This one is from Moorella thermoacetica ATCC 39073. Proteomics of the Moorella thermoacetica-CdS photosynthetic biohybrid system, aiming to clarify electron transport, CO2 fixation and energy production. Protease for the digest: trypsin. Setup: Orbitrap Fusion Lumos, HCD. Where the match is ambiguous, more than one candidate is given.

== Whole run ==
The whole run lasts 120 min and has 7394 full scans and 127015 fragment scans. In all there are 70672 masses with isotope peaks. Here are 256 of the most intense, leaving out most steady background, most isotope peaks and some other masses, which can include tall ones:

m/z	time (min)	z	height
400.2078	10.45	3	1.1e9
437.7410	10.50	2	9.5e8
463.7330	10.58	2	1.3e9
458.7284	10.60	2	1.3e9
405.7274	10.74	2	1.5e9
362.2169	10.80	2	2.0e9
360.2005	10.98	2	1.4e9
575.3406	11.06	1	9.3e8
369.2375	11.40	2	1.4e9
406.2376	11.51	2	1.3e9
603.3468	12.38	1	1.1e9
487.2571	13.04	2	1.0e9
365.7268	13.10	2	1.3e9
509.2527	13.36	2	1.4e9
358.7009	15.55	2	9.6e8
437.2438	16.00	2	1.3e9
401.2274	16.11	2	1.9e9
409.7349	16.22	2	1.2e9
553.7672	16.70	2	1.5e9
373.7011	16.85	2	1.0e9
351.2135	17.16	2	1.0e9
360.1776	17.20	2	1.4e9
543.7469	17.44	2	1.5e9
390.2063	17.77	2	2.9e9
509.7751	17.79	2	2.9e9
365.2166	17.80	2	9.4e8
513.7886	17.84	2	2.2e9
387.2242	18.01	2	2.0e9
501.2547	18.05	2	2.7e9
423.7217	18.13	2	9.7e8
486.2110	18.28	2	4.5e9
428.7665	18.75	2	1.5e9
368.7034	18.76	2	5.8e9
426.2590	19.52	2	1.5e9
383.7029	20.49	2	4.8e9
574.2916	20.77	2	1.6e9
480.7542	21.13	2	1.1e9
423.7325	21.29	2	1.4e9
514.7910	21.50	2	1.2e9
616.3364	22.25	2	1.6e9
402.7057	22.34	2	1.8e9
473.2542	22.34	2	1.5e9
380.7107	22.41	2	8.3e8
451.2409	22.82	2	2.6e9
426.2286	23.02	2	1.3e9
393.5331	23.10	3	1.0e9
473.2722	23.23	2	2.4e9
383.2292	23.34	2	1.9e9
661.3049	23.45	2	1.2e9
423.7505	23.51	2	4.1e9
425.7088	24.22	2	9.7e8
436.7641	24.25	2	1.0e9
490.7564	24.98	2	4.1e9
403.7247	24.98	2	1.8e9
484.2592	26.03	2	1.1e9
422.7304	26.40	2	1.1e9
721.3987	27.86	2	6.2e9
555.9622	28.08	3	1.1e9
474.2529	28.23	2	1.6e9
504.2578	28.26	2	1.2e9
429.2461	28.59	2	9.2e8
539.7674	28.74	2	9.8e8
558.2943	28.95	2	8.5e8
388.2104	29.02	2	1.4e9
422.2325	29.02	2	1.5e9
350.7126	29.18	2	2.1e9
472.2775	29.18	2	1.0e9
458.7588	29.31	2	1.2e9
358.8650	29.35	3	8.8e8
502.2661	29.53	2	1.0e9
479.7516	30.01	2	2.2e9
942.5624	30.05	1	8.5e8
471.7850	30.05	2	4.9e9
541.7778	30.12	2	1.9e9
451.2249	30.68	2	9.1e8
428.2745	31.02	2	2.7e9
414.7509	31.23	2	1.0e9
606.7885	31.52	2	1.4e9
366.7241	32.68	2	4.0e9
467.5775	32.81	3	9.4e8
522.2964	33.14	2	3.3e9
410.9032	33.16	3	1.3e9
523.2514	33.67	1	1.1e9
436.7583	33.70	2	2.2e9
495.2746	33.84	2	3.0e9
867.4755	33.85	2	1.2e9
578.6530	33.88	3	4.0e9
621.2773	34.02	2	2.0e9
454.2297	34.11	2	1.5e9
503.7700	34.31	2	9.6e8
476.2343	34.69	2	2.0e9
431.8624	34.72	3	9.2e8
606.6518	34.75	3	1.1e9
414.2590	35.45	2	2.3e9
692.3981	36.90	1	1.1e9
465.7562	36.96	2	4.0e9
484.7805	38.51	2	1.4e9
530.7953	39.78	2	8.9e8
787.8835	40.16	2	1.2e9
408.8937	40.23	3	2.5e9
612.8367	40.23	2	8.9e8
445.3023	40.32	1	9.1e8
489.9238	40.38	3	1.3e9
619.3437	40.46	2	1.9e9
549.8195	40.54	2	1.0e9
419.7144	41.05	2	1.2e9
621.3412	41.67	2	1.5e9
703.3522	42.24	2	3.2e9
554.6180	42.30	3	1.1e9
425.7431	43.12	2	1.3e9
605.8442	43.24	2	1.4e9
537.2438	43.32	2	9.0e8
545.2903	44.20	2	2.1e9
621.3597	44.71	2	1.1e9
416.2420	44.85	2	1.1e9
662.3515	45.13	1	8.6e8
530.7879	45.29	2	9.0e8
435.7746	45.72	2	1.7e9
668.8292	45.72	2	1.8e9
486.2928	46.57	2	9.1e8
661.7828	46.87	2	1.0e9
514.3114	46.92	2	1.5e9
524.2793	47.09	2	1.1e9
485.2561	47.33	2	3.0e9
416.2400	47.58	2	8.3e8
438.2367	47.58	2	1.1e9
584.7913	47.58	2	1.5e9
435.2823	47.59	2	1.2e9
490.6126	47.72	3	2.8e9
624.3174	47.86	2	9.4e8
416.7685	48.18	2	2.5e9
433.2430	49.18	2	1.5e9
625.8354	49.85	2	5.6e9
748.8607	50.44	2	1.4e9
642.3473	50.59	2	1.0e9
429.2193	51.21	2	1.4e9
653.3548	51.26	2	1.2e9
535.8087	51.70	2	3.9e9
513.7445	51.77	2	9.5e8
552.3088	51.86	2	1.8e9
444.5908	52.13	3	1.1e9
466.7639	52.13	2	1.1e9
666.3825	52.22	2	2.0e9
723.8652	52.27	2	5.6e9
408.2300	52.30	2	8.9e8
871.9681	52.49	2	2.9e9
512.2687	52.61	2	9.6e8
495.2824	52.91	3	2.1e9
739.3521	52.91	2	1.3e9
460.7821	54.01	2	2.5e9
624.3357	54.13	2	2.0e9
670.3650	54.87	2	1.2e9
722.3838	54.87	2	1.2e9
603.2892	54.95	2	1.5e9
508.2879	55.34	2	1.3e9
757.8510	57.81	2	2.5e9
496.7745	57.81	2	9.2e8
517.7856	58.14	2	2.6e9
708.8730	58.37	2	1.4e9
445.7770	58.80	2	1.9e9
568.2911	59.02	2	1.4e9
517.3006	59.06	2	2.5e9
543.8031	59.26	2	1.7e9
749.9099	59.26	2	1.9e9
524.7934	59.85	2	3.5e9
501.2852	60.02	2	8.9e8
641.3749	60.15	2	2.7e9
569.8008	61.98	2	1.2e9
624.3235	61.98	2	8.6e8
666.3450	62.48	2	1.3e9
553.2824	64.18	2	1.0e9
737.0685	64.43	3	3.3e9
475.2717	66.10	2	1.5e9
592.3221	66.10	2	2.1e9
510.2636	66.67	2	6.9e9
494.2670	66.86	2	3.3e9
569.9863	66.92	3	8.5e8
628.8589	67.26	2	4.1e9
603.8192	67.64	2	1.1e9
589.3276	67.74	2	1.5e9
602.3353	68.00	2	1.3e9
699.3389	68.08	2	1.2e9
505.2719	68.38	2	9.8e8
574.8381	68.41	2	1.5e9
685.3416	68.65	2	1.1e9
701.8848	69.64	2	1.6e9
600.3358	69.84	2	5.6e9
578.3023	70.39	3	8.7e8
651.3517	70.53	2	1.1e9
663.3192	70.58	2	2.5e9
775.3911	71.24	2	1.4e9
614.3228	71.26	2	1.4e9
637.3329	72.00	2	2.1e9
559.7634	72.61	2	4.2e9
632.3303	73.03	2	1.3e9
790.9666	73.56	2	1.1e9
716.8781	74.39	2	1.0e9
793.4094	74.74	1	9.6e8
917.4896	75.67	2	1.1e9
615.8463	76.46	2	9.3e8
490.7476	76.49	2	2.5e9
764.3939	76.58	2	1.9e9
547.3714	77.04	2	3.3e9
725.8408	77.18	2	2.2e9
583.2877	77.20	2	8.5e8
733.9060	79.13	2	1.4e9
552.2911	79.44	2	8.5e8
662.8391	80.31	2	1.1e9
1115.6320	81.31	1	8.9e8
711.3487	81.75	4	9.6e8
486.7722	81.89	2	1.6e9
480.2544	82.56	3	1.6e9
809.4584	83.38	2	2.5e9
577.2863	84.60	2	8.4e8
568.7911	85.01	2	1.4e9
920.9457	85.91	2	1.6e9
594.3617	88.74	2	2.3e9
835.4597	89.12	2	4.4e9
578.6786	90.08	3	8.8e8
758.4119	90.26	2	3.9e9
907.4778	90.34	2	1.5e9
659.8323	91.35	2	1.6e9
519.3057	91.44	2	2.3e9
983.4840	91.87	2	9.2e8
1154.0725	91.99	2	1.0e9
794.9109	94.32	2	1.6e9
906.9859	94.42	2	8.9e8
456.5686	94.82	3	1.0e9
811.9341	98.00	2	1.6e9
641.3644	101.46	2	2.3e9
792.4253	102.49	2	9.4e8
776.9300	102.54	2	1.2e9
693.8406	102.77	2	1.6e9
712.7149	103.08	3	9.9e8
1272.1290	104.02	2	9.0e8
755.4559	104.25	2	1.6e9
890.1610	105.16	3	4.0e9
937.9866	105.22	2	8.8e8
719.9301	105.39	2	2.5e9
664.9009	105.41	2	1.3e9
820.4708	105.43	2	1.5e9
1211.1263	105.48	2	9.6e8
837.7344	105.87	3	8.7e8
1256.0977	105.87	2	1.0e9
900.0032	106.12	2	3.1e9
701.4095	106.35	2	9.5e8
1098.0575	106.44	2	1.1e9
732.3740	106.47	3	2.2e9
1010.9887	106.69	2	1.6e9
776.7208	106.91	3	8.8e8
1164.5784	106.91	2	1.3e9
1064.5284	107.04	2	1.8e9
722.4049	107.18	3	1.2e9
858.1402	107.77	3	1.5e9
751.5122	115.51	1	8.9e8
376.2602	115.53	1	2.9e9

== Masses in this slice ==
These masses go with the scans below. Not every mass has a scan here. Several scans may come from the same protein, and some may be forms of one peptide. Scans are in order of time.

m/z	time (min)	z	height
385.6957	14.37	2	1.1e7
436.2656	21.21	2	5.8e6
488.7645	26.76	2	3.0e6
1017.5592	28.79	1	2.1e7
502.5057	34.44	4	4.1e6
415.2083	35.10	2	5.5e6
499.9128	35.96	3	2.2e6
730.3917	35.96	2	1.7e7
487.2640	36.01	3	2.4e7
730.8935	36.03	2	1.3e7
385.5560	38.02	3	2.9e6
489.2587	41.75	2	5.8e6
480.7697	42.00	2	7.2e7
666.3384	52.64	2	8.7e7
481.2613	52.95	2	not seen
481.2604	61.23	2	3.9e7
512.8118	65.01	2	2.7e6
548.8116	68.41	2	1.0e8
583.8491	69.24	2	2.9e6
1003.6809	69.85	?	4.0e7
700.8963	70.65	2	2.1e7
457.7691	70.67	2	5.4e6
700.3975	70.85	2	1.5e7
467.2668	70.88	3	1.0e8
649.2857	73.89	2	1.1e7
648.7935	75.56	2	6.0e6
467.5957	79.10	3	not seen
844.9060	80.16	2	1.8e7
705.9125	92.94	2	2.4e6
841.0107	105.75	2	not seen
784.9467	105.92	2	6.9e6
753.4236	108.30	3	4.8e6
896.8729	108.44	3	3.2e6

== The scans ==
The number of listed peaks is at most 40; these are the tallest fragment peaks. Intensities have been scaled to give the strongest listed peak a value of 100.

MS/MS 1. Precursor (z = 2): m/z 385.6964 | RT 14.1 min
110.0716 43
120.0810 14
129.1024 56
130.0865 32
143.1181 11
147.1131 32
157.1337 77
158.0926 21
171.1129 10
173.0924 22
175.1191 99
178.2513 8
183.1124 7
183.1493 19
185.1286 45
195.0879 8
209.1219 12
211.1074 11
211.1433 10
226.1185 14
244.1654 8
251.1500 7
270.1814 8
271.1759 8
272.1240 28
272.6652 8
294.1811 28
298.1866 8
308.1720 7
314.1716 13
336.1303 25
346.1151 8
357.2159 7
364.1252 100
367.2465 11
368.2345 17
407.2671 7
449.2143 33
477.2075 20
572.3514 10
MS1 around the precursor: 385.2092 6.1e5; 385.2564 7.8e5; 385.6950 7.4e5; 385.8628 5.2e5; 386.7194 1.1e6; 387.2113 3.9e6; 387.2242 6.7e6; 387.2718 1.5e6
Best candidate: no confident match

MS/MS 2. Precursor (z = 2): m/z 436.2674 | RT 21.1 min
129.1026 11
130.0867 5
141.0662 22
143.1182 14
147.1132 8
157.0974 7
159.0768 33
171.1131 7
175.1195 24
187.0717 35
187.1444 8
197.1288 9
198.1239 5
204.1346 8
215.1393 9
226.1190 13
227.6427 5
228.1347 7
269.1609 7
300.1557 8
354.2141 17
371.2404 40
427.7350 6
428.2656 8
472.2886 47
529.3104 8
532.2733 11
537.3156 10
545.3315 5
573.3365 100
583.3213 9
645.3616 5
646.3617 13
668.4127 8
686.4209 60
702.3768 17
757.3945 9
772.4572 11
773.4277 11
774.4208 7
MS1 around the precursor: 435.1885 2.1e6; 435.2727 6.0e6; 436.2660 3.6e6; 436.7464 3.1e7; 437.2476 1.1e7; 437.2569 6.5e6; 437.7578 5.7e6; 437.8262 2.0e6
Best candidate: VGAVVEAVK
Reliability: 0.90
Protein: 4-hydroxy-2-oxovalerate aldolase (Moth_1775, Q2RHL3)
Annotation:
- 129.1026: a2
- 130.0867: y1-NH3
- 147.1132: y1
- 157.0974: b2
- 228.1347: b3
- 545.3315: y5
- 772.4572: y8

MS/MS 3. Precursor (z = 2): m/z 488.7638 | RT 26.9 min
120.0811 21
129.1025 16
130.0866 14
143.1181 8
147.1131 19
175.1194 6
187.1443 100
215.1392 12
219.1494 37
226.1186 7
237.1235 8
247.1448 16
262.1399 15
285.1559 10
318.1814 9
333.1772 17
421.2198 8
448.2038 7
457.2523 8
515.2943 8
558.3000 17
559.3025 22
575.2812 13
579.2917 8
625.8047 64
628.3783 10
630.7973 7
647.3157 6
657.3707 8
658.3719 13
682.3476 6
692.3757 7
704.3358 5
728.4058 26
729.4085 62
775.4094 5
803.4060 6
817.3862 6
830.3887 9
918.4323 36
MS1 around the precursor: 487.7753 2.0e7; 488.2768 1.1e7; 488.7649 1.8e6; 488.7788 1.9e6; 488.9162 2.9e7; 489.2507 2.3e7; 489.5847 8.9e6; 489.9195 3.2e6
Best candidate: NGLIVTGM[+15.9949]R
Reliability: 0.90
Protein: Polysulphide reductase, NrfD (Moth_1906, Q2RH83)
Annotation:
- 175.1194: y1
- 285.1559: b3
- 515.2943: y5-CH4SO
- 579.2917: y5
- 628.3783: y6-CH4SO
- 692.3757: y6
Probably co-isolated: FVAVTGPQR, 2+, precursor 487.78. Ions: b2 247.1448, b3 318.1814, y4 457.2523, y5 558.3000, y6 657.3707, y7 728.4058

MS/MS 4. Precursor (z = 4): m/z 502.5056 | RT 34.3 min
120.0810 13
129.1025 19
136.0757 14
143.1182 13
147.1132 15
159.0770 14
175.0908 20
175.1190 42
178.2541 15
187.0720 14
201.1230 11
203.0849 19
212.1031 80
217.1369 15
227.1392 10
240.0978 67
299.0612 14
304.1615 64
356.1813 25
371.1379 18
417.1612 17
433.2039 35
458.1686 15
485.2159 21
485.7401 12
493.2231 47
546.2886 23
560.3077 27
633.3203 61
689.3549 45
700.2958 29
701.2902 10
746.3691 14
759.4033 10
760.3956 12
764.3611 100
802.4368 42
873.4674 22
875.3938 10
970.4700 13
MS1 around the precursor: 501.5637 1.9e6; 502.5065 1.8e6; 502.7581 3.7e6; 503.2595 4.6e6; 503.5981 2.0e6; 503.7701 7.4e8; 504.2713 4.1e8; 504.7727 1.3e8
Best candidate: VATHVTEADIGEQHIGMAK
Reliability: 0.60
Next best: other (confidence 0.40)
Protein: 4-hydroxy-2-oxovalerate aldolase (Moth_1775, Q2RHL3), if the peptide is right
Annotation:
- 129.1025: y1-H2O
- 143.1182: a2
- 147.1132: y1
- 201.1230: y2-NH3
- 485.7401: y9^2
- 970.4700: y9

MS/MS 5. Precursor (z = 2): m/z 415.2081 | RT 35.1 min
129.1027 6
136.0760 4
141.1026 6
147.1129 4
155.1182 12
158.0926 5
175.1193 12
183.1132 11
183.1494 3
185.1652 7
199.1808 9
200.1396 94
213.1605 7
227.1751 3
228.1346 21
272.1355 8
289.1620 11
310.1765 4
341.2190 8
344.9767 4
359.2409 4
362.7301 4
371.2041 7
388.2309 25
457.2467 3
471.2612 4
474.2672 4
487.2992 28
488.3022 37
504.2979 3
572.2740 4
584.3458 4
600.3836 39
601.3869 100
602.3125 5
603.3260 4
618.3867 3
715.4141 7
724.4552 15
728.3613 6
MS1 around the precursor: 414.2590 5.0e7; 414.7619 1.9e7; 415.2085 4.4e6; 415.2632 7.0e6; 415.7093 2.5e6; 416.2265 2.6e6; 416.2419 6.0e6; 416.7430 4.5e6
Best candidate: TGVDFYK
Reliability: 0.90
Protein: 4-hydroxy-2-oxovalerate aldolase (Moth_1775, Q2RHL3)
Annotation:
- 129.1027: y1-H2O
- 136.0760: immonium Y
- 147.1129: y1
- 310.1765: y2
- 457.2467: y3
- 572.2740: y4
- 728.3613: y6
Probably co-isolated: NILVVGGR, 2+, precursor 414.26. Ions: y1 175.1193, b2 228.1346, y3 289.1620, b3 341.2190, y4 388.2309, y5 487.2992, y6 600.3836

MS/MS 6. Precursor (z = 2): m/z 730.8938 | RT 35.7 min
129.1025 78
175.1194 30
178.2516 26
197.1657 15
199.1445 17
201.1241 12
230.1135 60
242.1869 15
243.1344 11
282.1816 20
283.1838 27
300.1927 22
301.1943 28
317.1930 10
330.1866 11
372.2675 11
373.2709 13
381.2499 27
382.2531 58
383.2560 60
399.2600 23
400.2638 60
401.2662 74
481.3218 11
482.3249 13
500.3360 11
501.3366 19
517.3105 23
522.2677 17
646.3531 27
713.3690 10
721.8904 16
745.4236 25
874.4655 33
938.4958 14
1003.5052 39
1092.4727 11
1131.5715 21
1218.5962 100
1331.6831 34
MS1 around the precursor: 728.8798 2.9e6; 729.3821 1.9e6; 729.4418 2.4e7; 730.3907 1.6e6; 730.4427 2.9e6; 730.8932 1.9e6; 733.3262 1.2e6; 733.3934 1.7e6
Best candidate: KLSQEEVESIAAR via the M+1 peak
Reliability: 0.99
Protein: Polysulphide reductase, NrfD (Moth_1906, Q2RH83)
Annotation:
- 175.1194: y1
- 242.1869: b2
- 317.1930: y3
- 517.3105: y5
- 646.3531: y6
- 745.4236: y7
- 874.4655: y8
- 1003.5052: y9
- 1131.5715: y10
- 1218.5962: y11
- 1331.6831: y12

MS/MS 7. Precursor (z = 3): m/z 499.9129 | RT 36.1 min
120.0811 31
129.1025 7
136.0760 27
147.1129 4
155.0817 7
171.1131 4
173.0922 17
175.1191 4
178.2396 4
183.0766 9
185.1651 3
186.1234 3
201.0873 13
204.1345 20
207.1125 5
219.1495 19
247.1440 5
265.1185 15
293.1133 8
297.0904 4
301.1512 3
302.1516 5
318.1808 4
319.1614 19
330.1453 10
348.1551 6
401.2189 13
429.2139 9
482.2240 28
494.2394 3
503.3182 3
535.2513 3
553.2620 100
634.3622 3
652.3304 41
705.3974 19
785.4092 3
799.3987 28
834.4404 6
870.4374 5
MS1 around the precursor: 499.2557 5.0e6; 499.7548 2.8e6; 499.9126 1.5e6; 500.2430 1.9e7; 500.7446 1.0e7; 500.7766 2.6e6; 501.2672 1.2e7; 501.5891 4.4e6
Best candidate: unassigned

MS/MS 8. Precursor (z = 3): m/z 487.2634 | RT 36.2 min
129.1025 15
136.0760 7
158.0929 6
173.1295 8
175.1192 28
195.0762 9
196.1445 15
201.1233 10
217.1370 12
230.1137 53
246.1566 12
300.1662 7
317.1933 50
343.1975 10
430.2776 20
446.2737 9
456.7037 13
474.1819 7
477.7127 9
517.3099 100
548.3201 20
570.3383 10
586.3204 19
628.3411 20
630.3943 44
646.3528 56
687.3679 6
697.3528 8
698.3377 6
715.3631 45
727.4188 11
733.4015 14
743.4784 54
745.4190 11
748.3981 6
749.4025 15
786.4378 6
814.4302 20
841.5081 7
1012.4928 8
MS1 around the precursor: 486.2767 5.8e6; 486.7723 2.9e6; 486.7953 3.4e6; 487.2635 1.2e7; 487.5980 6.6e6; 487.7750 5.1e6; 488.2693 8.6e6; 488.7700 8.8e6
Best candidate: KLSQEEVESIAAR
Reliability: 0.99
Protein: Polysulphide reductase, NrfD (Moth_1906, Q2RH83)
Annotation:
- 158.0929: y1-NH3
- 173.1295: int LS-CO
- 175.1192: y1
- 201.1233: int LS
- 246.1566: y2
- 300.1662: y3-NH3
- 317.1933: y3
- 430.2776: y4
- 474.1819: int SQEE
- 517.3099: y5
- 586.3204: b5
- 628.3411: y6-H2O
- 646.3528: y6
- 687.3679: a6
- 697.3528: b6-H2O
- 698.3377: b6-NH3
- 715.3631: b6
- 745.4190: y7
- 786.4378: a7
- 814.4302: b7
- 1012.4928: b9-H2O
Probably co-isolated: TQIIAASIR, 2+, precursor 486.80. Ions: b2 230.1137, b3 343.1975, y4 446.2737, y6 630.3943, y7 743.4784

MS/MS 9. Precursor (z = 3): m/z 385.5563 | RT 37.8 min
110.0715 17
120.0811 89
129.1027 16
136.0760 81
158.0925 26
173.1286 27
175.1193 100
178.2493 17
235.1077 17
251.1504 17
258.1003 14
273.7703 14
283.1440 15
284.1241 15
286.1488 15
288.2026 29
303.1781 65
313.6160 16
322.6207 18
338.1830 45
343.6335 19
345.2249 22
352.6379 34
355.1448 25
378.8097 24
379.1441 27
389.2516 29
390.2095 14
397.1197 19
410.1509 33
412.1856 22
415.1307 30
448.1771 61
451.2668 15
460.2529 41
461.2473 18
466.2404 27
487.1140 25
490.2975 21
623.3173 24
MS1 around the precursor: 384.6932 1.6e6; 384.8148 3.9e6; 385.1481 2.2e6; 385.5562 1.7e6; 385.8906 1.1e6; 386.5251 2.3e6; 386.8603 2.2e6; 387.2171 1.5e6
Best candidate: SIHIVDTTLR
Reliability: 0.99
Protein: 4-hydroxy-2-oxovalerate aldolase (Moth_1775, Q2RHL3)
Annotation:
- 110.0715: immonium H
- 158.0925: y1-NH3
- 173.1286: a2
- 175.1193: y1
- 288.2026: y2
- 338.1830: b3
- 389.2516: y3
- 451.2668: b4
- 490.2975: y4

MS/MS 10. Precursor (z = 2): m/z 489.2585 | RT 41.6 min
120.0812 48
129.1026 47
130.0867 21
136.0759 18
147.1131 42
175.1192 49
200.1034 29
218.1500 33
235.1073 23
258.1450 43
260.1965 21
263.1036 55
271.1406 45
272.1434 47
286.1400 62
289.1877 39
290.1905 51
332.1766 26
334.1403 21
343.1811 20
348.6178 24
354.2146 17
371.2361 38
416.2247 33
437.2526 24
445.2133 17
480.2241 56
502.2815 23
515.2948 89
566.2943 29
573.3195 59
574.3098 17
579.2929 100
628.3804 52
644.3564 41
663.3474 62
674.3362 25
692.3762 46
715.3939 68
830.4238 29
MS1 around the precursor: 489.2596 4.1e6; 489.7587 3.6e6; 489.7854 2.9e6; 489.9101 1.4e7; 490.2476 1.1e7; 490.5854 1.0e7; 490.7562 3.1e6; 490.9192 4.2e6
Against scan 3, this peptide measures about 0.99 Da heavier. Recurring here: scan 3's y1, y5 and y6. Moved by the same mass: that scan's b3 to 286.1400.
Best candidate: N[+0.9840]GLIVTGM[+15.9949]R
Reliability: 0.95
Protein: Polysulphide reductase, NrfD (Moth_1906, Q2RH83)
Annotation:
- 175.1192: y1
- 258.1450: a3
- 286.1400: b3
- 416.2247: y4-CH4SO
- 480.2241: y4
- 515.2948: y5-CH4SO
- 579.2929: y5
- 628.3804: y6-CH4SO
- 692.3762: y6

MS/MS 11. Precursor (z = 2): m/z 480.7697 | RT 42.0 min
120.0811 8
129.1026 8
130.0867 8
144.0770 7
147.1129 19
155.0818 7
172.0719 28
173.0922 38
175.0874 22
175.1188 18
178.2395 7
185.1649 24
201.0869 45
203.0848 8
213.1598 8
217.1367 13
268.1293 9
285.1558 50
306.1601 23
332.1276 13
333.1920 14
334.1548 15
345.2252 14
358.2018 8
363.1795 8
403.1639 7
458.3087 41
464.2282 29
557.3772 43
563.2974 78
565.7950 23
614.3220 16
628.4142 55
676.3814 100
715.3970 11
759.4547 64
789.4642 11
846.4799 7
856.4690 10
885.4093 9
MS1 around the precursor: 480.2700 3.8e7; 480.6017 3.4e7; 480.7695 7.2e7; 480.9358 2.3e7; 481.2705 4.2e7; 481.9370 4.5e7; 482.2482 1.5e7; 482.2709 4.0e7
Relative to scan 3, this peptide measures about 15.99 Da lighter. Shared peaks include scan 3's b3 and y1. Moved by the same mass: scan 3's y5 to 563.2974, y6 to 676.3814.
Best candidate: NGLIVTGMR
Reliability: 0.99
Protein: Polysulphide reductase, NrfD (Moth_1906, Q2RH83)
Annotation:
- 144.0770: a2
- 172.0719: b2
- 175.1188: y1
- 268.1293: b3-NH3
- 285.1558: b3
- 306.1601: y2
- 363.1795: y3
- 464.2282: y4
- 563.2974: y5
- 676.3814: y6
- 789.4642: y7
- 846.4799: y8
Probably co-isolated: AEMAVLVAR, 2+, precursor 480.27. Ions: b2 201.0869, b3 332.1276, y3 345.2252, b4 403.1639, y4 458.3087, y5 557.3772, y6 628.4142, y7 759.4547

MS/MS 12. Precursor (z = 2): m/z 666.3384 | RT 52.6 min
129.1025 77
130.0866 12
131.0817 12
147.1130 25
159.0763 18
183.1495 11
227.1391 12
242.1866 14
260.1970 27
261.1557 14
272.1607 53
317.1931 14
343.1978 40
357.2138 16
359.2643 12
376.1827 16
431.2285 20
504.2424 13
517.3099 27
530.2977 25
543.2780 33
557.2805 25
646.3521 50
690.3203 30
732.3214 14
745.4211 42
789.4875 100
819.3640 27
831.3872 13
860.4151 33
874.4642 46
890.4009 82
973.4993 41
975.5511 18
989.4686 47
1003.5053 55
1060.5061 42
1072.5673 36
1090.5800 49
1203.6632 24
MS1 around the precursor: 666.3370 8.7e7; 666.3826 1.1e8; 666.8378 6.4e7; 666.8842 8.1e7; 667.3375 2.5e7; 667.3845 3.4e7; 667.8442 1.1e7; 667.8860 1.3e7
Compared with scan 8, the neutral mass is about 128.11 Da lighter. The peaks in common include that scan's y3, y5, y6 and y7.
Best candidate: LSQEEVESIAAR
Reliability: 0.90
Protein: Polysulphide reductase, NrfD (Moth_1906, Q2RH83)
Annotation:
- 272.1607: int SIA
- 317.1931: y3
- 343.1978: int SIAA
- 517.3099: y5
- 557.2805: y10-H2O^2
- 646.3521: y6
- 745.4211: y7
- 874.4642: y8
- 1003.5053: y9
Probably co-isolated: KLDADPGYLVIK, 2+, precursor 666.38. Ions: y1 147.1130, b2 242.1866, y2 260.1970, b3 357.2138, y3 359.2643, b5 543.2780, y7 789.4875, b8 860.4151, b9 973.4993, y9 975.5511, b10 1072.5673, y10 1090.5800, y11 1203.6632

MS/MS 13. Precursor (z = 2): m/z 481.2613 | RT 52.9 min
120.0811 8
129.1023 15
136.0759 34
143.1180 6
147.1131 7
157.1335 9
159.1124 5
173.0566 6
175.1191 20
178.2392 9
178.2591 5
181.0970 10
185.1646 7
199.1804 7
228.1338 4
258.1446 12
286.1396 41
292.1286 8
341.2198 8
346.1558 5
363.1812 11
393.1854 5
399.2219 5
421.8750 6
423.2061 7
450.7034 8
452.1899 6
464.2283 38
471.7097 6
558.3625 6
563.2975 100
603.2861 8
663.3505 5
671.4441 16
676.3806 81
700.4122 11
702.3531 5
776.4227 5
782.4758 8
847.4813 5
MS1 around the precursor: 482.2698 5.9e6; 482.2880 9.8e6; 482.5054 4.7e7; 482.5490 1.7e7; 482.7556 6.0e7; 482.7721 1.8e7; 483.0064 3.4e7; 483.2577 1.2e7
Against scan 11, the neutral mass is about 0.98 Da heavier. The peaks in common include that scan's y1, y3, y4, y5 and y6. Shifted by that mass: scan 11's b2 to 173.0566, b3 to 286.1396.
Best candidate: N[+0.9840]GLIVTGMR
Reliability: 0.95
Protein: Polysulphide reductase, NrfD (Moth_1906, Q2RH83)
Annotation:
- 173.0566: b2
- 175.1191: y1
- 258.1446: a3
- 286.1396: b3
- 346.1558: y3-NH3
- 363.1812: y3
- 399.2219: b4
- 464.2283: y4
- 563.2975: y5
- 676.3806: y6

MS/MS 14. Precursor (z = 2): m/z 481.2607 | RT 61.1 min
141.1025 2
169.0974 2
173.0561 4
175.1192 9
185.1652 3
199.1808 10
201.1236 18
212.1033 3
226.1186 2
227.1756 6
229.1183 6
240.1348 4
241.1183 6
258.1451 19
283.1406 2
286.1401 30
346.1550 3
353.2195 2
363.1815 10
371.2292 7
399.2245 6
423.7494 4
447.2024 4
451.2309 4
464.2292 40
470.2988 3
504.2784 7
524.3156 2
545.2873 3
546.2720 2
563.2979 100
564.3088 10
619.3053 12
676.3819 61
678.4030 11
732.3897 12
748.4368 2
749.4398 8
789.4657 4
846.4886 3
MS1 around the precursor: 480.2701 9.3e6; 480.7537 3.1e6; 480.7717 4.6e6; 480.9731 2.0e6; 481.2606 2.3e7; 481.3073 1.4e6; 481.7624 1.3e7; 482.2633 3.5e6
Same precursor as scan 13, but 8 min later. Shared peaks include that scan's b2, b3, b4, y1, y3, y4, y5 and y6.
Best candidate: N[+0.9840]GLIVTGMR
Reliability: 0.99
Protein: Polysulphide reductase, NrfD (Moth_1906, Q2RH83)
Annotation:
- 173.0561: b2
- 175.1192: y1
- 199.1808: int LI-CO
- 201.1236: int VT
- 227.1756: int LI
- 258.1451: a3
- 286.1401: b3
- 346.1550: y3-NH3
- 363.1815: y3
- 371.2292: a4
- 399.2245: b4
- 423.7494: y8^2
- 447.2024: y4-NH3
- 464.2292: y4
- 545.2873: y5-H2O
- 546.2720: y5-NH3
- 563.2979: y5
- 676.3819: y6
- 789.4657: y7
- 846.4886: y8

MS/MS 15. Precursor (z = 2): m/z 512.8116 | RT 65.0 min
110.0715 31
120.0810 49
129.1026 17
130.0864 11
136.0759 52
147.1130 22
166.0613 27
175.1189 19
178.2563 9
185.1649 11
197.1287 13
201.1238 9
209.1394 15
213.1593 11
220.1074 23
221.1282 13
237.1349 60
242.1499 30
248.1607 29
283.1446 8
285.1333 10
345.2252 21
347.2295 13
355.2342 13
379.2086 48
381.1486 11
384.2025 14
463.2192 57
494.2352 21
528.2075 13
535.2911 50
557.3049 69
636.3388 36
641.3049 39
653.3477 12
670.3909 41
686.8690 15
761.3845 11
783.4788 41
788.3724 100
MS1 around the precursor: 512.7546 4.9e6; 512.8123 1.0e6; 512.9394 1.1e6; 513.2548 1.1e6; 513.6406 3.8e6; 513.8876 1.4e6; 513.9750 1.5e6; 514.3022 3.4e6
Best candidate: AAVILPDLGR
Reliability: 0.99
Protein: Polysulphide reductase, NrfD (Moth_1906, Q2RH83)
Annotation:
- 175.1189: y1
- 242.1499: b3
- 345.2252: y3
- 355.2342: b4
- 557.3049: y5
- 670.3909: y6
- 783.4788: y7

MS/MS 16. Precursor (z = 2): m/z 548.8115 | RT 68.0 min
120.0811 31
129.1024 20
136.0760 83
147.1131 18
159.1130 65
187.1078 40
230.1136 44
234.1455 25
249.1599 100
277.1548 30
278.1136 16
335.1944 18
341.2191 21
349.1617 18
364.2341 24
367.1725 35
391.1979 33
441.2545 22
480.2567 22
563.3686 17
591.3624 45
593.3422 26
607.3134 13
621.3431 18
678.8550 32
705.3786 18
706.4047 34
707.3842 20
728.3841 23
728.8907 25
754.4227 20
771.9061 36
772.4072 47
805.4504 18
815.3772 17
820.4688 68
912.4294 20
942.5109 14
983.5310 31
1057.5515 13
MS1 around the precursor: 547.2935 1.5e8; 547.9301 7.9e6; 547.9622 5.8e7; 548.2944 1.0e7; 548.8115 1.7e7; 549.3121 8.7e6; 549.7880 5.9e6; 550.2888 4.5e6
Best candidate: IYNLLLHPN
Reliability: 0.99
Protein: Polysulphide reductase, NrfD (Moth_1906, Q2RH83)
Annotation:
- 136.0760: immonium Y
- 230.1136: y2
- 249.1599: a2
- 277.1548: b2
- 341.2191: int NLL
- 349.1617: y3-H2O
- 364.2341: int LLH
- 367.1725: y3
- 391.1979: b3
- 480.2567: y4
- 593.3422: y5
- 820.4688: y7
- 983.5310: y8

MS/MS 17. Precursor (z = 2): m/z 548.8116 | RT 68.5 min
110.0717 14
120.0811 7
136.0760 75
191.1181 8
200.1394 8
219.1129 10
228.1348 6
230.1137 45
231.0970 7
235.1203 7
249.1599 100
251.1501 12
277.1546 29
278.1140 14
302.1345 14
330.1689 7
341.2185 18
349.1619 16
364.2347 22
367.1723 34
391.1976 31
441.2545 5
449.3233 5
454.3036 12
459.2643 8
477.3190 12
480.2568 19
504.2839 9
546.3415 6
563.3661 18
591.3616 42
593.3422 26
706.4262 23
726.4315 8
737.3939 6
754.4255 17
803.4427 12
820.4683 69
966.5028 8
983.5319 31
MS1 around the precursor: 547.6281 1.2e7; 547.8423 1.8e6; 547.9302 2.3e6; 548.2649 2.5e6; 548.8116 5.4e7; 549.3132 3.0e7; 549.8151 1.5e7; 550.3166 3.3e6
The same precursor as scan 16 and at about the same time. Shared peaks include scan 16's b2, b3, y2, y3, y4, y5, y7 and y8.
Best candidate: IYNLLLHPN
Reliability: 0.99
Protein: Polysulphide reductase, NrfD (Moth_1906, Q2RH83)
Annotation:
- 110.0717: immonium H
- 136.0760: immonium Y
- 200.1394: int NL-CO
- 228.1348: int NL
- 230.1137: y2
- 235.1203: int HP
- 249.1599: a2
- 251.1501: int LH
- 277.1546: b2
- 278.1140: int YN
- 341.2185: int NLL
- 349.1619: y3-H2O
- 364.2347: int LLH
- 367.1723: y3
- 391.1976: b3
- 454.3036: int NLLL
- 477.3190: int LLLH
- 480.2568: y4
- 504.2839: b4
- 593.3422: y5
- 706.4262: y6
- 803.4427: y7-NH3
- 820.4683: y7
- 966.5028: y8-NH3
- 983.5319: y8

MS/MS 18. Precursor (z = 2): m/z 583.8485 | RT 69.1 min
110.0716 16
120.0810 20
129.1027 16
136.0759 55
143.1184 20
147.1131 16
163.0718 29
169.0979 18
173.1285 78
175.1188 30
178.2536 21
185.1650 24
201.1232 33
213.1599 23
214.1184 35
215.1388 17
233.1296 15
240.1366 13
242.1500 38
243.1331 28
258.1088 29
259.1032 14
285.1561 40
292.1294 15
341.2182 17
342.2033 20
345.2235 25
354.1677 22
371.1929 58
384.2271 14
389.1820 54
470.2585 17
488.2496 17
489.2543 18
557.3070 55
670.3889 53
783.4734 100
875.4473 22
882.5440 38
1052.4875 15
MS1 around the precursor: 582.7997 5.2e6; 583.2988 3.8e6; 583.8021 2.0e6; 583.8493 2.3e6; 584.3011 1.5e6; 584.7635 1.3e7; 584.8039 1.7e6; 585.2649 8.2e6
Against scan 15, the neutral mass is about 142.07 Da heavier. Recurring here: that scan's y1, y3, y5, y6 and y7. Moved by the same mass: scan 15's b3 to 384.2271 (b5 here).
Best candidate: AAAAVILPDLGR
Reliability: 0.99
Protein: Polysulphide reductase, NrfD (Moth_1906, Q2RH83)
Annotation:
- 175.1188: y1
- 214.1184: b3
- 242.1500: int AAV
- 285.1561: b4
- 345.2235: y3
- 384.2271: b5
- 557.3070: y5
- 670.3889: y6
- 783.4734: y7
- 882.5440: y8

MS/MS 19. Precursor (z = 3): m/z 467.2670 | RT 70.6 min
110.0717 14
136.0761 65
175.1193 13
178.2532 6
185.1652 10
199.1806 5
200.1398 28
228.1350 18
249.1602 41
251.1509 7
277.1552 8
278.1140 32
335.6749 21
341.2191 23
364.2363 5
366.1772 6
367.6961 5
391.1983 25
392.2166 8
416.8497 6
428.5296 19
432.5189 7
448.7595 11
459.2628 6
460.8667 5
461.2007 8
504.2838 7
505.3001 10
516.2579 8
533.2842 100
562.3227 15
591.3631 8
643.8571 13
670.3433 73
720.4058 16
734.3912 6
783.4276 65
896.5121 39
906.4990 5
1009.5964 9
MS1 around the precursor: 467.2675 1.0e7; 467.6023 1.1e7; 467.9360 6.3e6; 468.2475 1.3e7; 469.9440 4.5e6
Relative to scan 17, the neutral mass is about 303.17 Da heavier. The peaks in common include that scan's b2, b3 and b4. Shifted by that mass: that scan's y2 to 533.2842 (y4 here), y3 to 670.3433 (y5 here), y4 to 783.4276 (y6 here), y5 to 896.5121 (y7 here), y6 to 1009.5964 (y8 here).
Best candidate: IYNLLLHPNFR
Reliability: 0.99
Protein: Polysulphide reductase, NrfD (Moth_1906, Q2RH83)
Annotation:
- 110.0717: immonium H
- 136.0761: immonium Y
- 175.1193: y1
- 200.1398: int NL-CO
- 228.1350: int NL
- 249.1602: a2
- 251.1509: int LH
- 277.1552: b2
- 278.1140: int YN
- 335.6749: y5^2
- 341.2191: int NLL
- 364.2363: int LLH
- 391.1983: b3
- 392.2166: y6^2
- 448.7595: y7^2
- 504.2838: b4
- 505.3001: y8^2
- 516.2579: y4-NH3
- 533.2842: y4
- 562.3227: y9^2
- 643.8571: y10^2
- 670.3433: y5
- 783.4276: y6
- 896.5121: y7
- 1009.5964: y8

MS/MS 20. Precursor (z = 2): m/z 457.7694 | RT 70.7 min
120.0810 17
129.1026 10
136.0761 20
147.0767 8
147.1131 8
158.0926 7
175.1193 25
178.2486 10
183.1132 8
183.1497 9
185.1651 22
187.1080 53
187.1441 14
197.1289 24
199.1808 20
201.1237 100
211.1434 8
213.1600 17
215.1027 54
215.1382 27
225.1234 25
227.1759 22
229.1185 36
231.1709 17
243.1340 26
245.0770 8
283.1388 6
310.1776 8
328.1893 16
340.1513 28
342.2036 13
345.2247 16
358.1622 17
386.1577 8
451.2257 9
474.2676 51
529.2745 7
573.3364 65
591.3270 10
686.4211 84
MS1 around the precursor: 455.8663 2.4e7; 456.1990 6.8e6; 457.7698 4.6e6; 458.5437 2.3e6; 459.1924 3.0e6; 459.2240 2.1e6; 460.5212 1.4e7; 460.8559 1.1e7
Best candidate: DILVELGR
Reliability: 0.99
Protein: 4-hydroxy-2-oxovalerate aldolase (Moth_1775, Q2RHL3)
Annotation:
- 158.0926: y1-NH3
- 175.1193: y1
- 185.1651: int LV-CO
- 199.1808: int IL-CO
- 201.1237: a2
- 213.1600: int LV
- 215.1382: int EL-CO
- 225.1234: int EL-H2O
- 227.1759: int IL
- 229.1185: b2
- 243.1340: int EL
- 342.2036: b3
- 345.2247: y3
- 474.2676: y4
- 573.3364: y5
- 686.4211: y6

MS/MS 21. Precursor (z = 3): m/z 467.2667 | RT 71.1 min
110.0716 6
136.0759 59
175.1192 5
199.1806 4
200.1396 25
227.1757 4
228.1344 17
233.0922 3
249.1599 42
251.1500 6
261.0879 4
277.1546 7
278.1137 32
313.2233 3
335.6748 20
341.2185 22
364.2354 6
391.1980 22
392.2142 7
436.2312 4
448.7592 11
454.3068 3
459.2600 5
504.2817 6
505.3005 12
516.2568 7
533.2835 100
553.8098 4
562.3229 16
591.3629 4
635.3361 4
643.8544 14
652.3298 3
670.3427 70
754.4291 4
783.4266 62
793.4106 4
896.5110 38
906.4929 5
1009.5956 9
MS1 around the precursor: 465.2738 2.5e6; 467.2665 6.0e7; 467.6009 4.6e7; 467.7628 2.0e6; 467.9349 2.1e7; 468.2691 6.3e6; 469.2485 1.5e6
The same precursor as scan 19 and at about the same time. Recurring here: scan 19's y6, y6^2, y7, y7^2, y8, y8^2, y9^2 and y10^2.
Best candidate: IYNLLLHPNFR
Reliability: 0.99
Protein: Polysulphide reductase, NrfD (Moth_1906, Q2RH83)
Annotation:
- 110.0716: immonium H
- 136.0759: immonium Y
- 175.1192: y1
- 199.1806: int LL-CO
- 200.1396: int NL-CO
- 227.1757: int LL
- 228.1344: int NL
- 249.1599: a2
- 251.1500: int LH
- 277.1546: b2
- 278.1137: int YN
- 335.6748: y5^2
- 341.2185: int NLL
- 364.2354: int LLH
- 391.1980: b3
- 392.2142: y6^2
- 436.2312: y3
- 448.7592: y7^2
- 504.2817: b4
- 505.3005: y8^2
- 516.2568: y4-NH3
- 533.2835: y4
- 553.8098: y9-NH3^2
- 562.3229: y9^2
- 635.3361: y10-NH3^2
- 643.8544: y10^2
- 670.3427: y5
- 783.4266: y6
- 896.5110: y7
- 1009.5956: y8

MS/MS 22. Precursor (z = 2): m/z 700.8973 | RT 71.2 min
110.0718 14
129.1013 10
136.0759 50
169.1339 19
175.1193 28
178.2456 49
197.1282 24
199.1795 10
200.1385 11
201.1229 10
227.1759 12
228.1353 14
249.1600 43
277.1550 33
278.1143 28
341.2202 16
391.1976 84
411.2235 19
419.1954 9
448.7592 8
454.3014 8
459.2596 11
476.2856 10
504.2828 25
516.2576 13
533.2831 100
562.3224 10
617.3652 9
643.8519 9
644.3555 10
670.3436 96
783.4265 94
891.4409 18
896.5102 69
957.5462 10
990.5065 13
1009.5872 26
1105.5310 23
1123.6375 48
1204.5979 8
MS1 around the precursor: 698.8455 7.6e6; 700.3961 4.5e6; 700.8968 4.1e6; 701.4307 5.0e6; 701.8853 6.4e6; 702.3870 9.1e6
Best candidate: IYNLLLHPNFR via the M+1 peak
Reliability: 0.99
Protein: Polysulphide reductase, NrfD (Moth_1906, Q2RH83)
Annotation:
- 110.0718: immonium H
- 136.0759: immonium Y
- 175.1193: y1
- 199.1795: int LL-CO
- 200.1385: int NL-CO
- 227.1759: int LL
- 228.1353: int NL
- 249.1600: a2
- 277.1550: b2
- 278.1143: int YN
- 341.2202: int NLL
- 391.1976: b3
- 448.7592: y7^2
- 454.3014: int NLLL
- 476.2856: a4
- 504.2828: b4
- 516.2576: y4-NH3
- 533.2831: y4
- 562.3224: y9^2
- 617.3652: b5
- 643.8519: y10^2
- 644.3555: y10^2 isotope
- 670.3436: y5
- 783.4265: y6
- 896.5102: y7
- 1009.5872: y8
- 1123.6375: y9

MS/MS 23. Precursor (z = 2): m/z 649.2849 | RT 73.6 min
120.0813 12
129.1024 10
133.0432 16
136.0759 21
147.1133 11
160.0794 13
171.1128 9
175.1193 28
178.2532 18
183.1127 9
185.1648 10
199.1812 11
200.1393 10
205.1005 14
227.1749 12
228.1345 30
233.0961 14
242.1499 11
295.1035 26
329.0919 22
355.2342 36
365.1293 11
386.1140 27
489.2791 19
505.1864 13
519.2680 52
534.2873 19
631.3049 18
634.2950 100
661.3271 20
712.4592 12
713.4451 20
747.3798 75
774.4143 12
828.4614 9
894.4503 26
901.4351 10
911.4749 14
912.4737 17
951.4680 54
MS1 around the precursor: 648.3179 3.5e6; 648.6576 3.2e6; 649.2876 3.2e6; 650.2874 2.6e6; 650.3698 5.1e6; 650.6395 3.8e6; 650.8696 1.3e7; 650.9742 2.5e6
Best candidate: EGC[+57.0215]GFLN[+0.9840]GWTR
Reliability: 0.99
Protein: Polysulphide reductase, NrfD (Moth_1906, Q2RH83)
Annotation:
- 120.0813: immonium F
- 133.0432: immonium C(cam)
- 175.1193: y1
- 329.0919: b3-H2O
- 365.1293: int C[+57.0215]GF
- 386.1140: b4-H2O
- 519.2680: y4
- 634.2950: y5
- 747.3798: y6
- 894.4503: y7
- 951.4680: y8

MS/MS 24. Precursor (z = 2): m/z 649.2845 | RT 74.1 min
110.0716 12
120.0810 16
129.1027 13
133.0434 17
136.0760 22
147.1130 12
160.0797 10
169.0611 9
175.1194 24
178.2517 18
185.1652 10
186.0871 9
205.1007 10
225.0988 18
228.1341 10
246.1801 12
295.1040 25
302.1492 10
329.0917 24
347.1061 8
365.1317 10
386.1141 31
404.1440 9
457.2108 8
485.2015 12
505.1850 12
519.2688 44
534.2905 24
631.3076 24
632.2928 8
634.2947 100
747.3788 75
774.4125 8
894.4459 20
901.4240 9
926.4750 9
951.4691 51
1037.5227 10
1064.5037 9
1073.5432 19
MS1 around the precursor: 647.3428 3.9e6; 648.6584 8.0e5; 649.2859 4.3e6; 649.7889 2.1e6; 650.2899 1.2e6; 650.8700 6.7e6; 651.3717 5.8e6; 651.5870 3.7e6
Same precursor as scan 23. Shared peaks include that scan's y1, y4, y5, y6, y7 and y8.
Best candidate: EGC[+57.0215]GFLN[+0.9840]GWTR
Reliability: 0.99
Protein: Polysulphide reductase, NrfD (Moth_1906, Q2RH83)
Annotation:
- 120.0810: immonium F
- 133.0434: immonium C(cam)
- 169.0611: b2-H2O
- 175.1194: y1
- 329.0917: b3-H2O
- 347.1061: b3
- 386.1141: b4-H2O
- 519.2688: y4
- 634.2947: y5
- 747.3788: y6
- 894.4459: y7
- 951.4691: y8

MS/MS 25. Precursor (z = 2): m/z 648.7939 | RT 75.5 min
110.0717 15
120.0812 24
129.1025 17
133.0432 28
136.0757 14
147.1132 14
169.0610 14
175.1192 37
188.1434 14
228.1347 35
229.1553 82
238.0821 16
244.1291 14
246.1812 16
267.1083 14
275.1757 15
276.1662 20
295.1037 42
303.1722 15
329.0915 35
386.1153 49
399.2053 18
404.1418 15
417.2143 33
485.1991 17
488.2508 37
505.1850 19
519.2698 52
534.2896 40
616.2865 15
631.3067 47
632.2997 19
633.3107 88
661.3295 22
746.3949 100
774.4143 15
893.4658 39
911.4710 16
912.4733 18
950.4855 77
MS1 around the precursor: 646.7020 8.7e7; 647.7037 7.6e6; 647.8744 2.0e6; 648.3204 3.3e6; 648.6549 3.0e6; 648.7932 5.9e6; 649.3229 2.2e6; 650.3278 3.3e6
Relative to scan 24, the neutral mass is about 0.98 Da lighter. Recurring here: scan 24's y1 and y4. Moved by the same mass: scan 24's y5 to 633.3107, y6 to 746.3949, y7 to 893.4658, y8 to 950.4855.
Best candidate: EGC[+57.0215]GFLNGWTR
Reliability: 0.99
Protein: Polysulphide reductase, NrfD (Moth_1906, Q2RH83)
Annotation:
- 120.0812: immonium F
- 133.0432: immonium C(cam)
- 169.0610: b2-H2O
- 175.1192: y1
- 228.1347: int LN
- 276.1662: y2
- 329.0915: b3-H2O
- 386.1153: b4-H2O
- 519.2698: y4
- 616.2865: y5-NH3
- 633.3107: y5
- 746.3949: y6
- 893.4658: y7
- 950.4855: y8

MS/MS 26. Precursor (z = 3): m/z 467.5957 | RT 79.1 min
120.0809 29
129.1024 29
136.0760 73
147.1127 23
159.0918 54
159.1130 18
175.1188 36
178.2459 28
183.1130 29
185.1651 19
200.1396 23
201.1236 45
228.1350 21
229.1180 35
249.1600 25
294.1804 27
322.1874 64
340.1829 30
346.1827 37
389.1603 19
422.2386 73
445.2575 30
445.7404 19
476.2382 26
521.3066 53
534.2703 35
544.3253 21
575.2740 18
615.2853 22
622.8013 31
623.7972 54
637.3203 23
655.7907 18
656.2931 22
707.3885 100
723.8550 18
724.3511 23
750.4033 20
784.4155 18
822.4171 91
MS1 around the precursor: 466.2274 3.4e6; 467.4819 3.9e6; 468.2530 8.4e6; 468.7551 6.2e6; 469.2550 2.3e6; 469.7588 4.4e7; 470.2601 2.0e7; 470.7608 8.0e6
Compared with scan 19, the neutral mass is about 0.99 Da heavier. Recurring here: scan 19's y1. Shifted by that mass: scan 19's y4 to 534.2703, y6 to 784.4155.
Best candidate: IYNLLLHPN[+0.9840]FR
Reliability: 0.50
Next best: other (confidence 0.50)
Protein: Polysulphide reductase, NrfD (Moth_1906, Q2RH83), if the peptide is right
Annotation:
- 120.0809: immonium F
- 136.0760: immonium Y
- 175.1188: y1
- 249.1600: a2
- 322.1874: y2
- 534.2703: y4
- 784.4155: y6

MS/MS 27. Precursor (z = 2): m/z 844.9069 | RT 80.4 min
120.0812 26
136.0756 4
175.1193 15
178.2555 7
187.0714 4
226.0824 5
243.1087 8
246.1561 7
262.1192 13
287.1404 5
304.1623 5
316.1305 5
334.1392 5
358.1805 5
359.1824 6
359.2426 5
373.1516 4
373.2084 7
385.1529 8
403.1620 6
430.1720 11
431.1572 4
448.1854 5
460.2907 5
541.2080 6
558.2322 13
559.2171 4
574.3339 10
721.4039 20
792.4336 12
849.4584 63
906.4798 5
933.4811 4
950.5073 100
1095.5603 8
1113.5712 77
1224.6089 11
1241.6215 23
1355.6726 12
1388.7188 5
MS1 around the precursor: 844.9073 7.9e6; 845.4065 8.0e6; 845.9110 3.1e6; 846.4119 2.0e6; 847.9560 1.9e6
Best candidate: EGFNQYTGAFNTLAR
Reliability: 0.99
Protein: Polysulphide reductase, NrfD (Moth_1906, Q2RH83)
Annotation:
- 120.0812: immonium F
- 136.0756: immonium Y
- 175.1193: y1
- 187.0714: b2
- 243.1087: int NQ
- 246.1561: y2
- 262.1192: int FN
- 316.1305: b3-H2O
- 334.1392: b3
- 359.2426: y3
- 430.1720: b4-H2O
- 431.1572: b4-NH3
- 448.1854: b4
- 460.2907: y4
- 558.2322: b5-H2O
- 559.2171: b5-NH3
- 574.3339: y5
- 721.4039: y6
- 792.4336: y7
- 849.4584: y8
- 933.4811: y9-NH3
- 950.5073: y9
- 1095.5603: y10-H2O
- 1113.5712: y10
- 1224.6089: y11-NH3
- 1241.6215: y11
- 1355.6726: y12

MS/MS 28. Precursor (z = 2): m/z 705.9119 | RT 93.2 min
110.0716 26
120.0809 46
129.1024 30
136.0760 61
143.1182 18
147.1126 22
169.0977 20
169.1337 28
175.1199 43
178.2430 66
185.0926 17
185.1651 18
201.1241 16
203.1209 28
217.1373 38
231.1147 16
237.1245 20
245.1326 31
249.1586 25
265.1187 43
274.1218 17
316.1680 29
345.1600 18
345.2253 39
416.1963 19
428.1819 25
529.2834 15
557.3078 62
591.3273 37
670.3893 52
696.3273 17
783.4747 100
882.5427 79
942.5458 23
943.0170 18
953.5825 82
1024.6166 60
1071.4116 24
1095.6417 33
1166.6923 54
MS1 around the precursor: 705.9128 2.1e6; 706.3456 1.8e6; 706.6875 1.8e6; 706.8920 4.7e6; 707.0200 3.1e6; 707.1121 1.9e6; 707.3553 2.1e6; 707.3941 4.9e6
Compared with scan 18, this peptide measures about 244.13 Da heavier. The peaks in common include scan 18's y1, y3, y5, y6, y7 and y8. Shifted by that mass: scan 18's b4 to 529.2834 (b6 here).
Best candidate: IMAAAAVILPDLGR
Reliability: 0.99
Protein: Polysulphide reductase, NrfD (Moth_1906, Q2RH83)
Annotation:
- 175.1199: y1
- 217.1373: a2
- 245.1326: b2
- 274.1218: int MAA
- 316.1680: b3
- 345.1600: int MAAA
- 345.2253: y3
- 529.2834: b6
- 557.3078: y5
- 670.3893: y6
- 783.4747: y7
- 882.5427: y8
- 953.5825: y9
- 1024.6166: y10
- 1166.6923: y12

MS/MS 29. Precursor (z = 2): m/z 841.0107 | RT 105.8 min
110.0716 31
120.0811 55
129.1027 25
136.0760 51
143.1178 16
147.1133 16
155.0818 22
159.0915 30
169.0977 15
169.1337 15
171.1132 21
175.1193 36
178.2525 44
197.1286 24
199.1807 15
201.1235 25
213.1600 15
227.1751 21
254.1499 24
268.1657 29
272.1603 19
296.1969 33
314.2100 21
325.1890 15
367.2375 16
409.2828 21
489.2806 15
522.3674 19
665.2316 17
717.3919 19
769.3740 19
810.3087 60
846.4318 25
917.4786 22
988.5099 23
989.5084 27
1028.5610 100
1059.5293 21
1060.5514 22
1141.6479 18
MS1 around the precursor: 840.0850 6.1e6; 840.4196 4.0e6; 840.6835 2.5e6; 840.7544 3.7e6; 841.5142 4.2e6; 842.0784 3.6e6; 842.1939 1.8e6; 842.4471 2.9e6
Best candidate: LTVLLLPGIGTVEDLK
Reliability: 0.90
Protein: 4-hydroxy-2-oxovalerate aldolase (Moth_1775, Q2RHL3)
Annotation:
- 129.1027: y1-H2O
- 147.1133: y1
- 197.1286: b2-H2O
- 254.1499: int IGT-H2O
- 268.1657: int LPG
- 272.1603: int IGT
- 296.1969: b3-H2O
- 314.2100: b3
- 325.1890: int PGIG
- 409.2828: b4-H2O
- 522.3674: b5-H2O
- 1028.5610: y10
- 1141.6479: y11

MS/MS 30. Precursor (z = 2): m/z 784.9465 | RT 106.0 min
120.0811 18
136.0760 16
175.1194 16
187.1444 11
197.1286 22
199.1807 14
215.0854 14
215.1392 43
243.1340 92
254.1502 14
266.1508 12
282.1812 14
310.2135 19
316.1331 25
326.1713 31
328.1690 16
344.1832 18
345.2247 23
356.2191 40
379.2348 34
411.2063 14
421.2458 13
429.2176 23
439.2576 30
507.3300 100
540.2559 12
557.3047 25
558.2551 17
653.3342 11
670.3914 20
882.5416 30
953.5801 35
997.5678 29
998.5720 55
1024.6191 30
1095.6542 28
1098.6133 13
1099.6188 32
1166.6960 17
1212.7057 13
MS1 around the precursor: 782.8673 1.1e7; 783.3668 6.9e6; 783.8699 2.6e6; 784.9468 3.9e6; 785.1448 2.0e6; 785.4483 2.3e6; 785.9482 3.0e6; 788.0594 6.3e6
Against scan 28, this peptide measures about 158.07 Da heavier. Recurring here: that scan's y1, y3, y5, y6, y8, y9, y10 and y12.
Best candidate: ASIMAAAAVILPDLGR
Reliability: 0.99
Protein: Polysulphide reductase, NrfD (Moth_1906, Q2RH83)
Annotation:
- 175.1194: y1
- 254.1502: b3-H2O
- 326.1713: int LPD
- 345.2247: y3
- 439.2576: int ILPD
- 557.3047: y5
- 670.3914: y6
- 882.5416: y8
- 953.5801: y9
- 1024.6191: y10
- 1095.6542: y11
- 1166.6960: y12

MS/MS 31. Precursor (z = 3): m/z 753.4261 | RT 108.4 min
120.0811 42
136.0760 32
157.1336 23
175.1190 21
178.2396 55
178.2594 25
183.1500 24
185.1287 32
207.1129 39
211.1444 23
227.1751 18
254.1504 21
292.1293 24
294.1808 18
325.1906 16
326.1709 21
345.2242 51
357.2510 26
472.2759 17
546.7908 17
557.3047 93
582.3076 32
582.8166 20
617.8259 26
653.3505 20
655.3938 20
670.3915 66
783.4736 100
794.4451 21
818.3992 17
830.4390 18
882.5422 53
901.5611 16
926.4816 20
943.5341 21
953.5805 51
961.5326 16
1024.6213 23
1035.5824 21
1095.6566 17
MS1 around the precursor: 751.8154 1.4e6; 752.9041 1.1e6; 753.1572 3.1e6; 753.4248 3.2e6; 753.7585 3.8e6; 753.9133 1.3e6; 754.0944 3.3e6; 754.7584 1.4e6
Against scan 30, the neutral mass is about 689.38 Da heavier. Shared peaks include scan 30's y1, y3, y5, y6, y8, y9, y10 and y11.
Best candidate: IASLSAFASIMAAAAVILPDLGR
Reliability: 0.99
Protein: Polysulphide reductase, NrfD (Moth_1906, Q2RH83)
Annotation:
- 120.0811: immonium F
- 157.1336: a2
- 175.1190: y1
- 183.1500: int LP-CO
- 185.1287: b2
- 211.1444: int LP
- 227.1751: int IL
- 254.1504: b3-H2O
- 326.1709: int LPD
- 345.2242: y3
- 472.2759: b5
- 557.3047: y5
- 670.3915: y6
- 783.4736: y7
- 830.4390: b9-H2O
- 882.5422: y8
- 943.5341: b10-H2O
- 953.5805: y9
- 961.5326: b10
- 1024.6213: y10
- 1095.6566: y11

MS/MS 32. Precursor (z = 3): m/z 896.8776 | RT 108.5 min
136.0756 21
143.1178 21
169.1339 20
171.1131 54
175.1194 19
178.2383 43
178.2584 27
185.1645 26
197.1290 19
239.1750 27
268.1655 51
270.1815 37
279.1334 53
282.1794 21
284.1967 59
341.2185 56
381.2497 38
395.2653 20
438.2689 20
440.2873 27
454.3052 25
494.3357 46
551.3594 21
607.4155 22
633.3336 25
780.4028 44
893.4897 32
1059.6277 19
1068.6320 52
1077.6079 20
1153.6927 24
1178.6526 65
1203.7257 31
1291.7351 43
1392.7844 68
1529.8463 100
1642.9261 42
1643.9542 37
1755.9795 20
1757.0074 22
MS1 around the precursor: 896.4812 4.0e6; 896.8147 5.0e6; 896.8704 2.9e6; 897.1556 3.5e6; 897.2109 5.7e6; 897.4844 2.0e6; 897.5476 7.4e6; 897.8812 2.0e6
Best candidate: VAIVGLPVAILIHTITALIFATQASR
Reliability: 0.99
Protein: Polysulphide reductase, NrfD (Moth_1906, Q2RH83)
Annotation:
- 143.1178: a2
- 169.1339: int PV-CO
- 171.1131: b2
- 175.1194: y1
- 197.1290: int PV
- 268.1655: int GLP
- 270.1815: int IVG
- 284.1967: b3
- 341.2185: int AIVG
- 381.2497: int LPVA
- 440.2873: b5
- 494.3357: int PVAIL
- 607.4155: int PVAILI
- 633.3336: y6
- 780.4028: y7
- 893.4897: y8
- 1059.6277: y20-H2O^2
- 1068.6320: y20^2
- 1077.6079: y10
- 1153.6927: y22^2
- 1178.6526: y11
- 1291.7351: y12
- 1392.7844: y13
- 1529.8463: y14
- 1642.9261: y15

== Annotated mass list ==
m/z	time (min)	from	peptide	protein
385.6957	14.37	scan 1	unknown	-
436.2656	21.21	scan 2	VGAVVEAVK	Moth_1775
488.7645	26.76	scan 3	NGLIVTGM[+15.9949]R	Polysulphide reductase, NrfD (Q2RH83)
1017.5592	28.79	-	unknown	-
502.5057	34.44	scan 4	VATHVTEADIGEQHIGMAK (uncertain)	Moth_1775, if the peptide is right
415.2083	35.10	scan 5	TGVDFYK	Moth_1775
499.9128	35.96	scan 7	unknown	-
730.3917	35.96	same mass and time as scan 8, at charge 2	KLSQEEVESIAAR	Polysulphide reductase, NrfD (Q2RH83)
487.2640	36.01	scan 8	KLSQEEVESIAAR	Polysulphide reductase, NrfD (Q2RH83)
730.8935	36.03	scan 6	KLSQEEVESIAAR via the M+1 peak	Polysulphide reductase, NrfD (Q2RH83)
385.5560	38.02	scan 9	SIHIVDTTLR	Moth_1775
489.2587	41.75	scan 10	N[+0.9840]GLIVTGM[+15.9949]R	Polysulphide reductase, NrfD (Q2RH83)
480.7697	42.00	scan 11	NGLIVTGMR	Polysulphide reductase, NrfD (Q2RH83)
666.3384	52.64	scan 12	LSQEEVESIAAR	Polysulphide reductase, NrfD (Q2RH83)
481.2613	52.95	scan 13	N[+0.9840]GLIVTGMR	Polysulphide reductase, NrfD (Q2RH83)
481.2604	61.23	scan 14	N[+0.9840]GLIVTGMR	Polysulphide reductase, NrfD (Q2RH83)
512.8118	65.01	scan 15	AAVILPDLGR	Polysulphide reductase, NrfD (Q2RH83)
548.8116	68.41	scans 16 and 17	IYNLLLHPN	Polysulphide reductase, NrfD (Q2RH83)
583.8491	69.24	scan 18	AAAAVILPDLGR	Polysulphide reductase, NrfD (Q2RH83)
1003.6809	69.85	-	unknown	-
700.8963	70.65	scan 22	IYNLLLHPNFR via the M+1 peak	Polysulphide reductase, NrfD (Q2RH83)
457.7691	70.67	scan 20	DILVELGR	Moth_1775
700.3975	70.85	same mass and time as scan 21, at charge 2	IYNLLLHPNFR	Polysulphide reductase, NrfD (Q2RH83)
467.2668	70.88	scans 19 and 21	IYNLLLHPNFR	Polysulphide reductase, NrfD (Q2RH83)
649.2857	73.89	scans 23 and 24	EGC[+57.0215]GFLN[+0.9840]GWTR	Polysulphide reductase, NrfD (Q2RH83)
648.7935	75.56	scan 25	EGC[+57.0215]GFLNGWTR	Polysulphide reductase, NrfD (Q2RH83)
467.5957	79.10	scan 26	IYNLLLHPN[+0.9840]FR (uncertain)	Polysulphide reductase, NrfD (Q2RH83), if the peptide is right
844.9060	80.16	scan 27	EGFNQYTGAFNTLAR	Polysulphide reductase, NrfD (Q2RH83)
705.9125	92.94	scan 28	IMAAAAVILPDLGR	Polysulphide reductase, NrfD (Q2RH83)
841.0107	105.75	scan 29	LTVLLLPGIGTVEDLK	Moth_1775
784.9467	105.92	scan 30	ASIMAAAAVILPDLGR	Polysulphide reductase, NrfD (Q2RH83)
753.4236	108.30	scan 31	IASLSAFASIMAAAAVILPDLGR	Polysulphide reductase, NrfD (Q2RH83)
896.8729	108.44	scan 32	VAIVGLPVAILIHTITALIFATQASR	Polysulphide reductase, NrfD (Q2RH83)

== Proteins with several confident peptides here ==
- Scans 2, 5, 9, 20 and 29: 5 peptides of 4-hydroxy-2-oxovalerate aldolase (Moth_1775, Q2RHL3). These scans cover residues 5-14, 82-97, 181-189, 248-254 and 306-313 of its 338 residues. Scan 4 may belong here too.
- Scans 3, 6, 8, 10, 11, 12, 13, 14, 15, 16, 17, 18, 19, 21, 22, 23, 24, 25, 27, 28, 30, 31 and 32: 13 peptides of Polysulphide reductase, NrfD (Moth_1906, Q2RH83). These scans cover residues 23-31, 74-96, 100-110, 142-165, 170-195 and 230-244 of its 413 residues. Scan 26 may belong here too.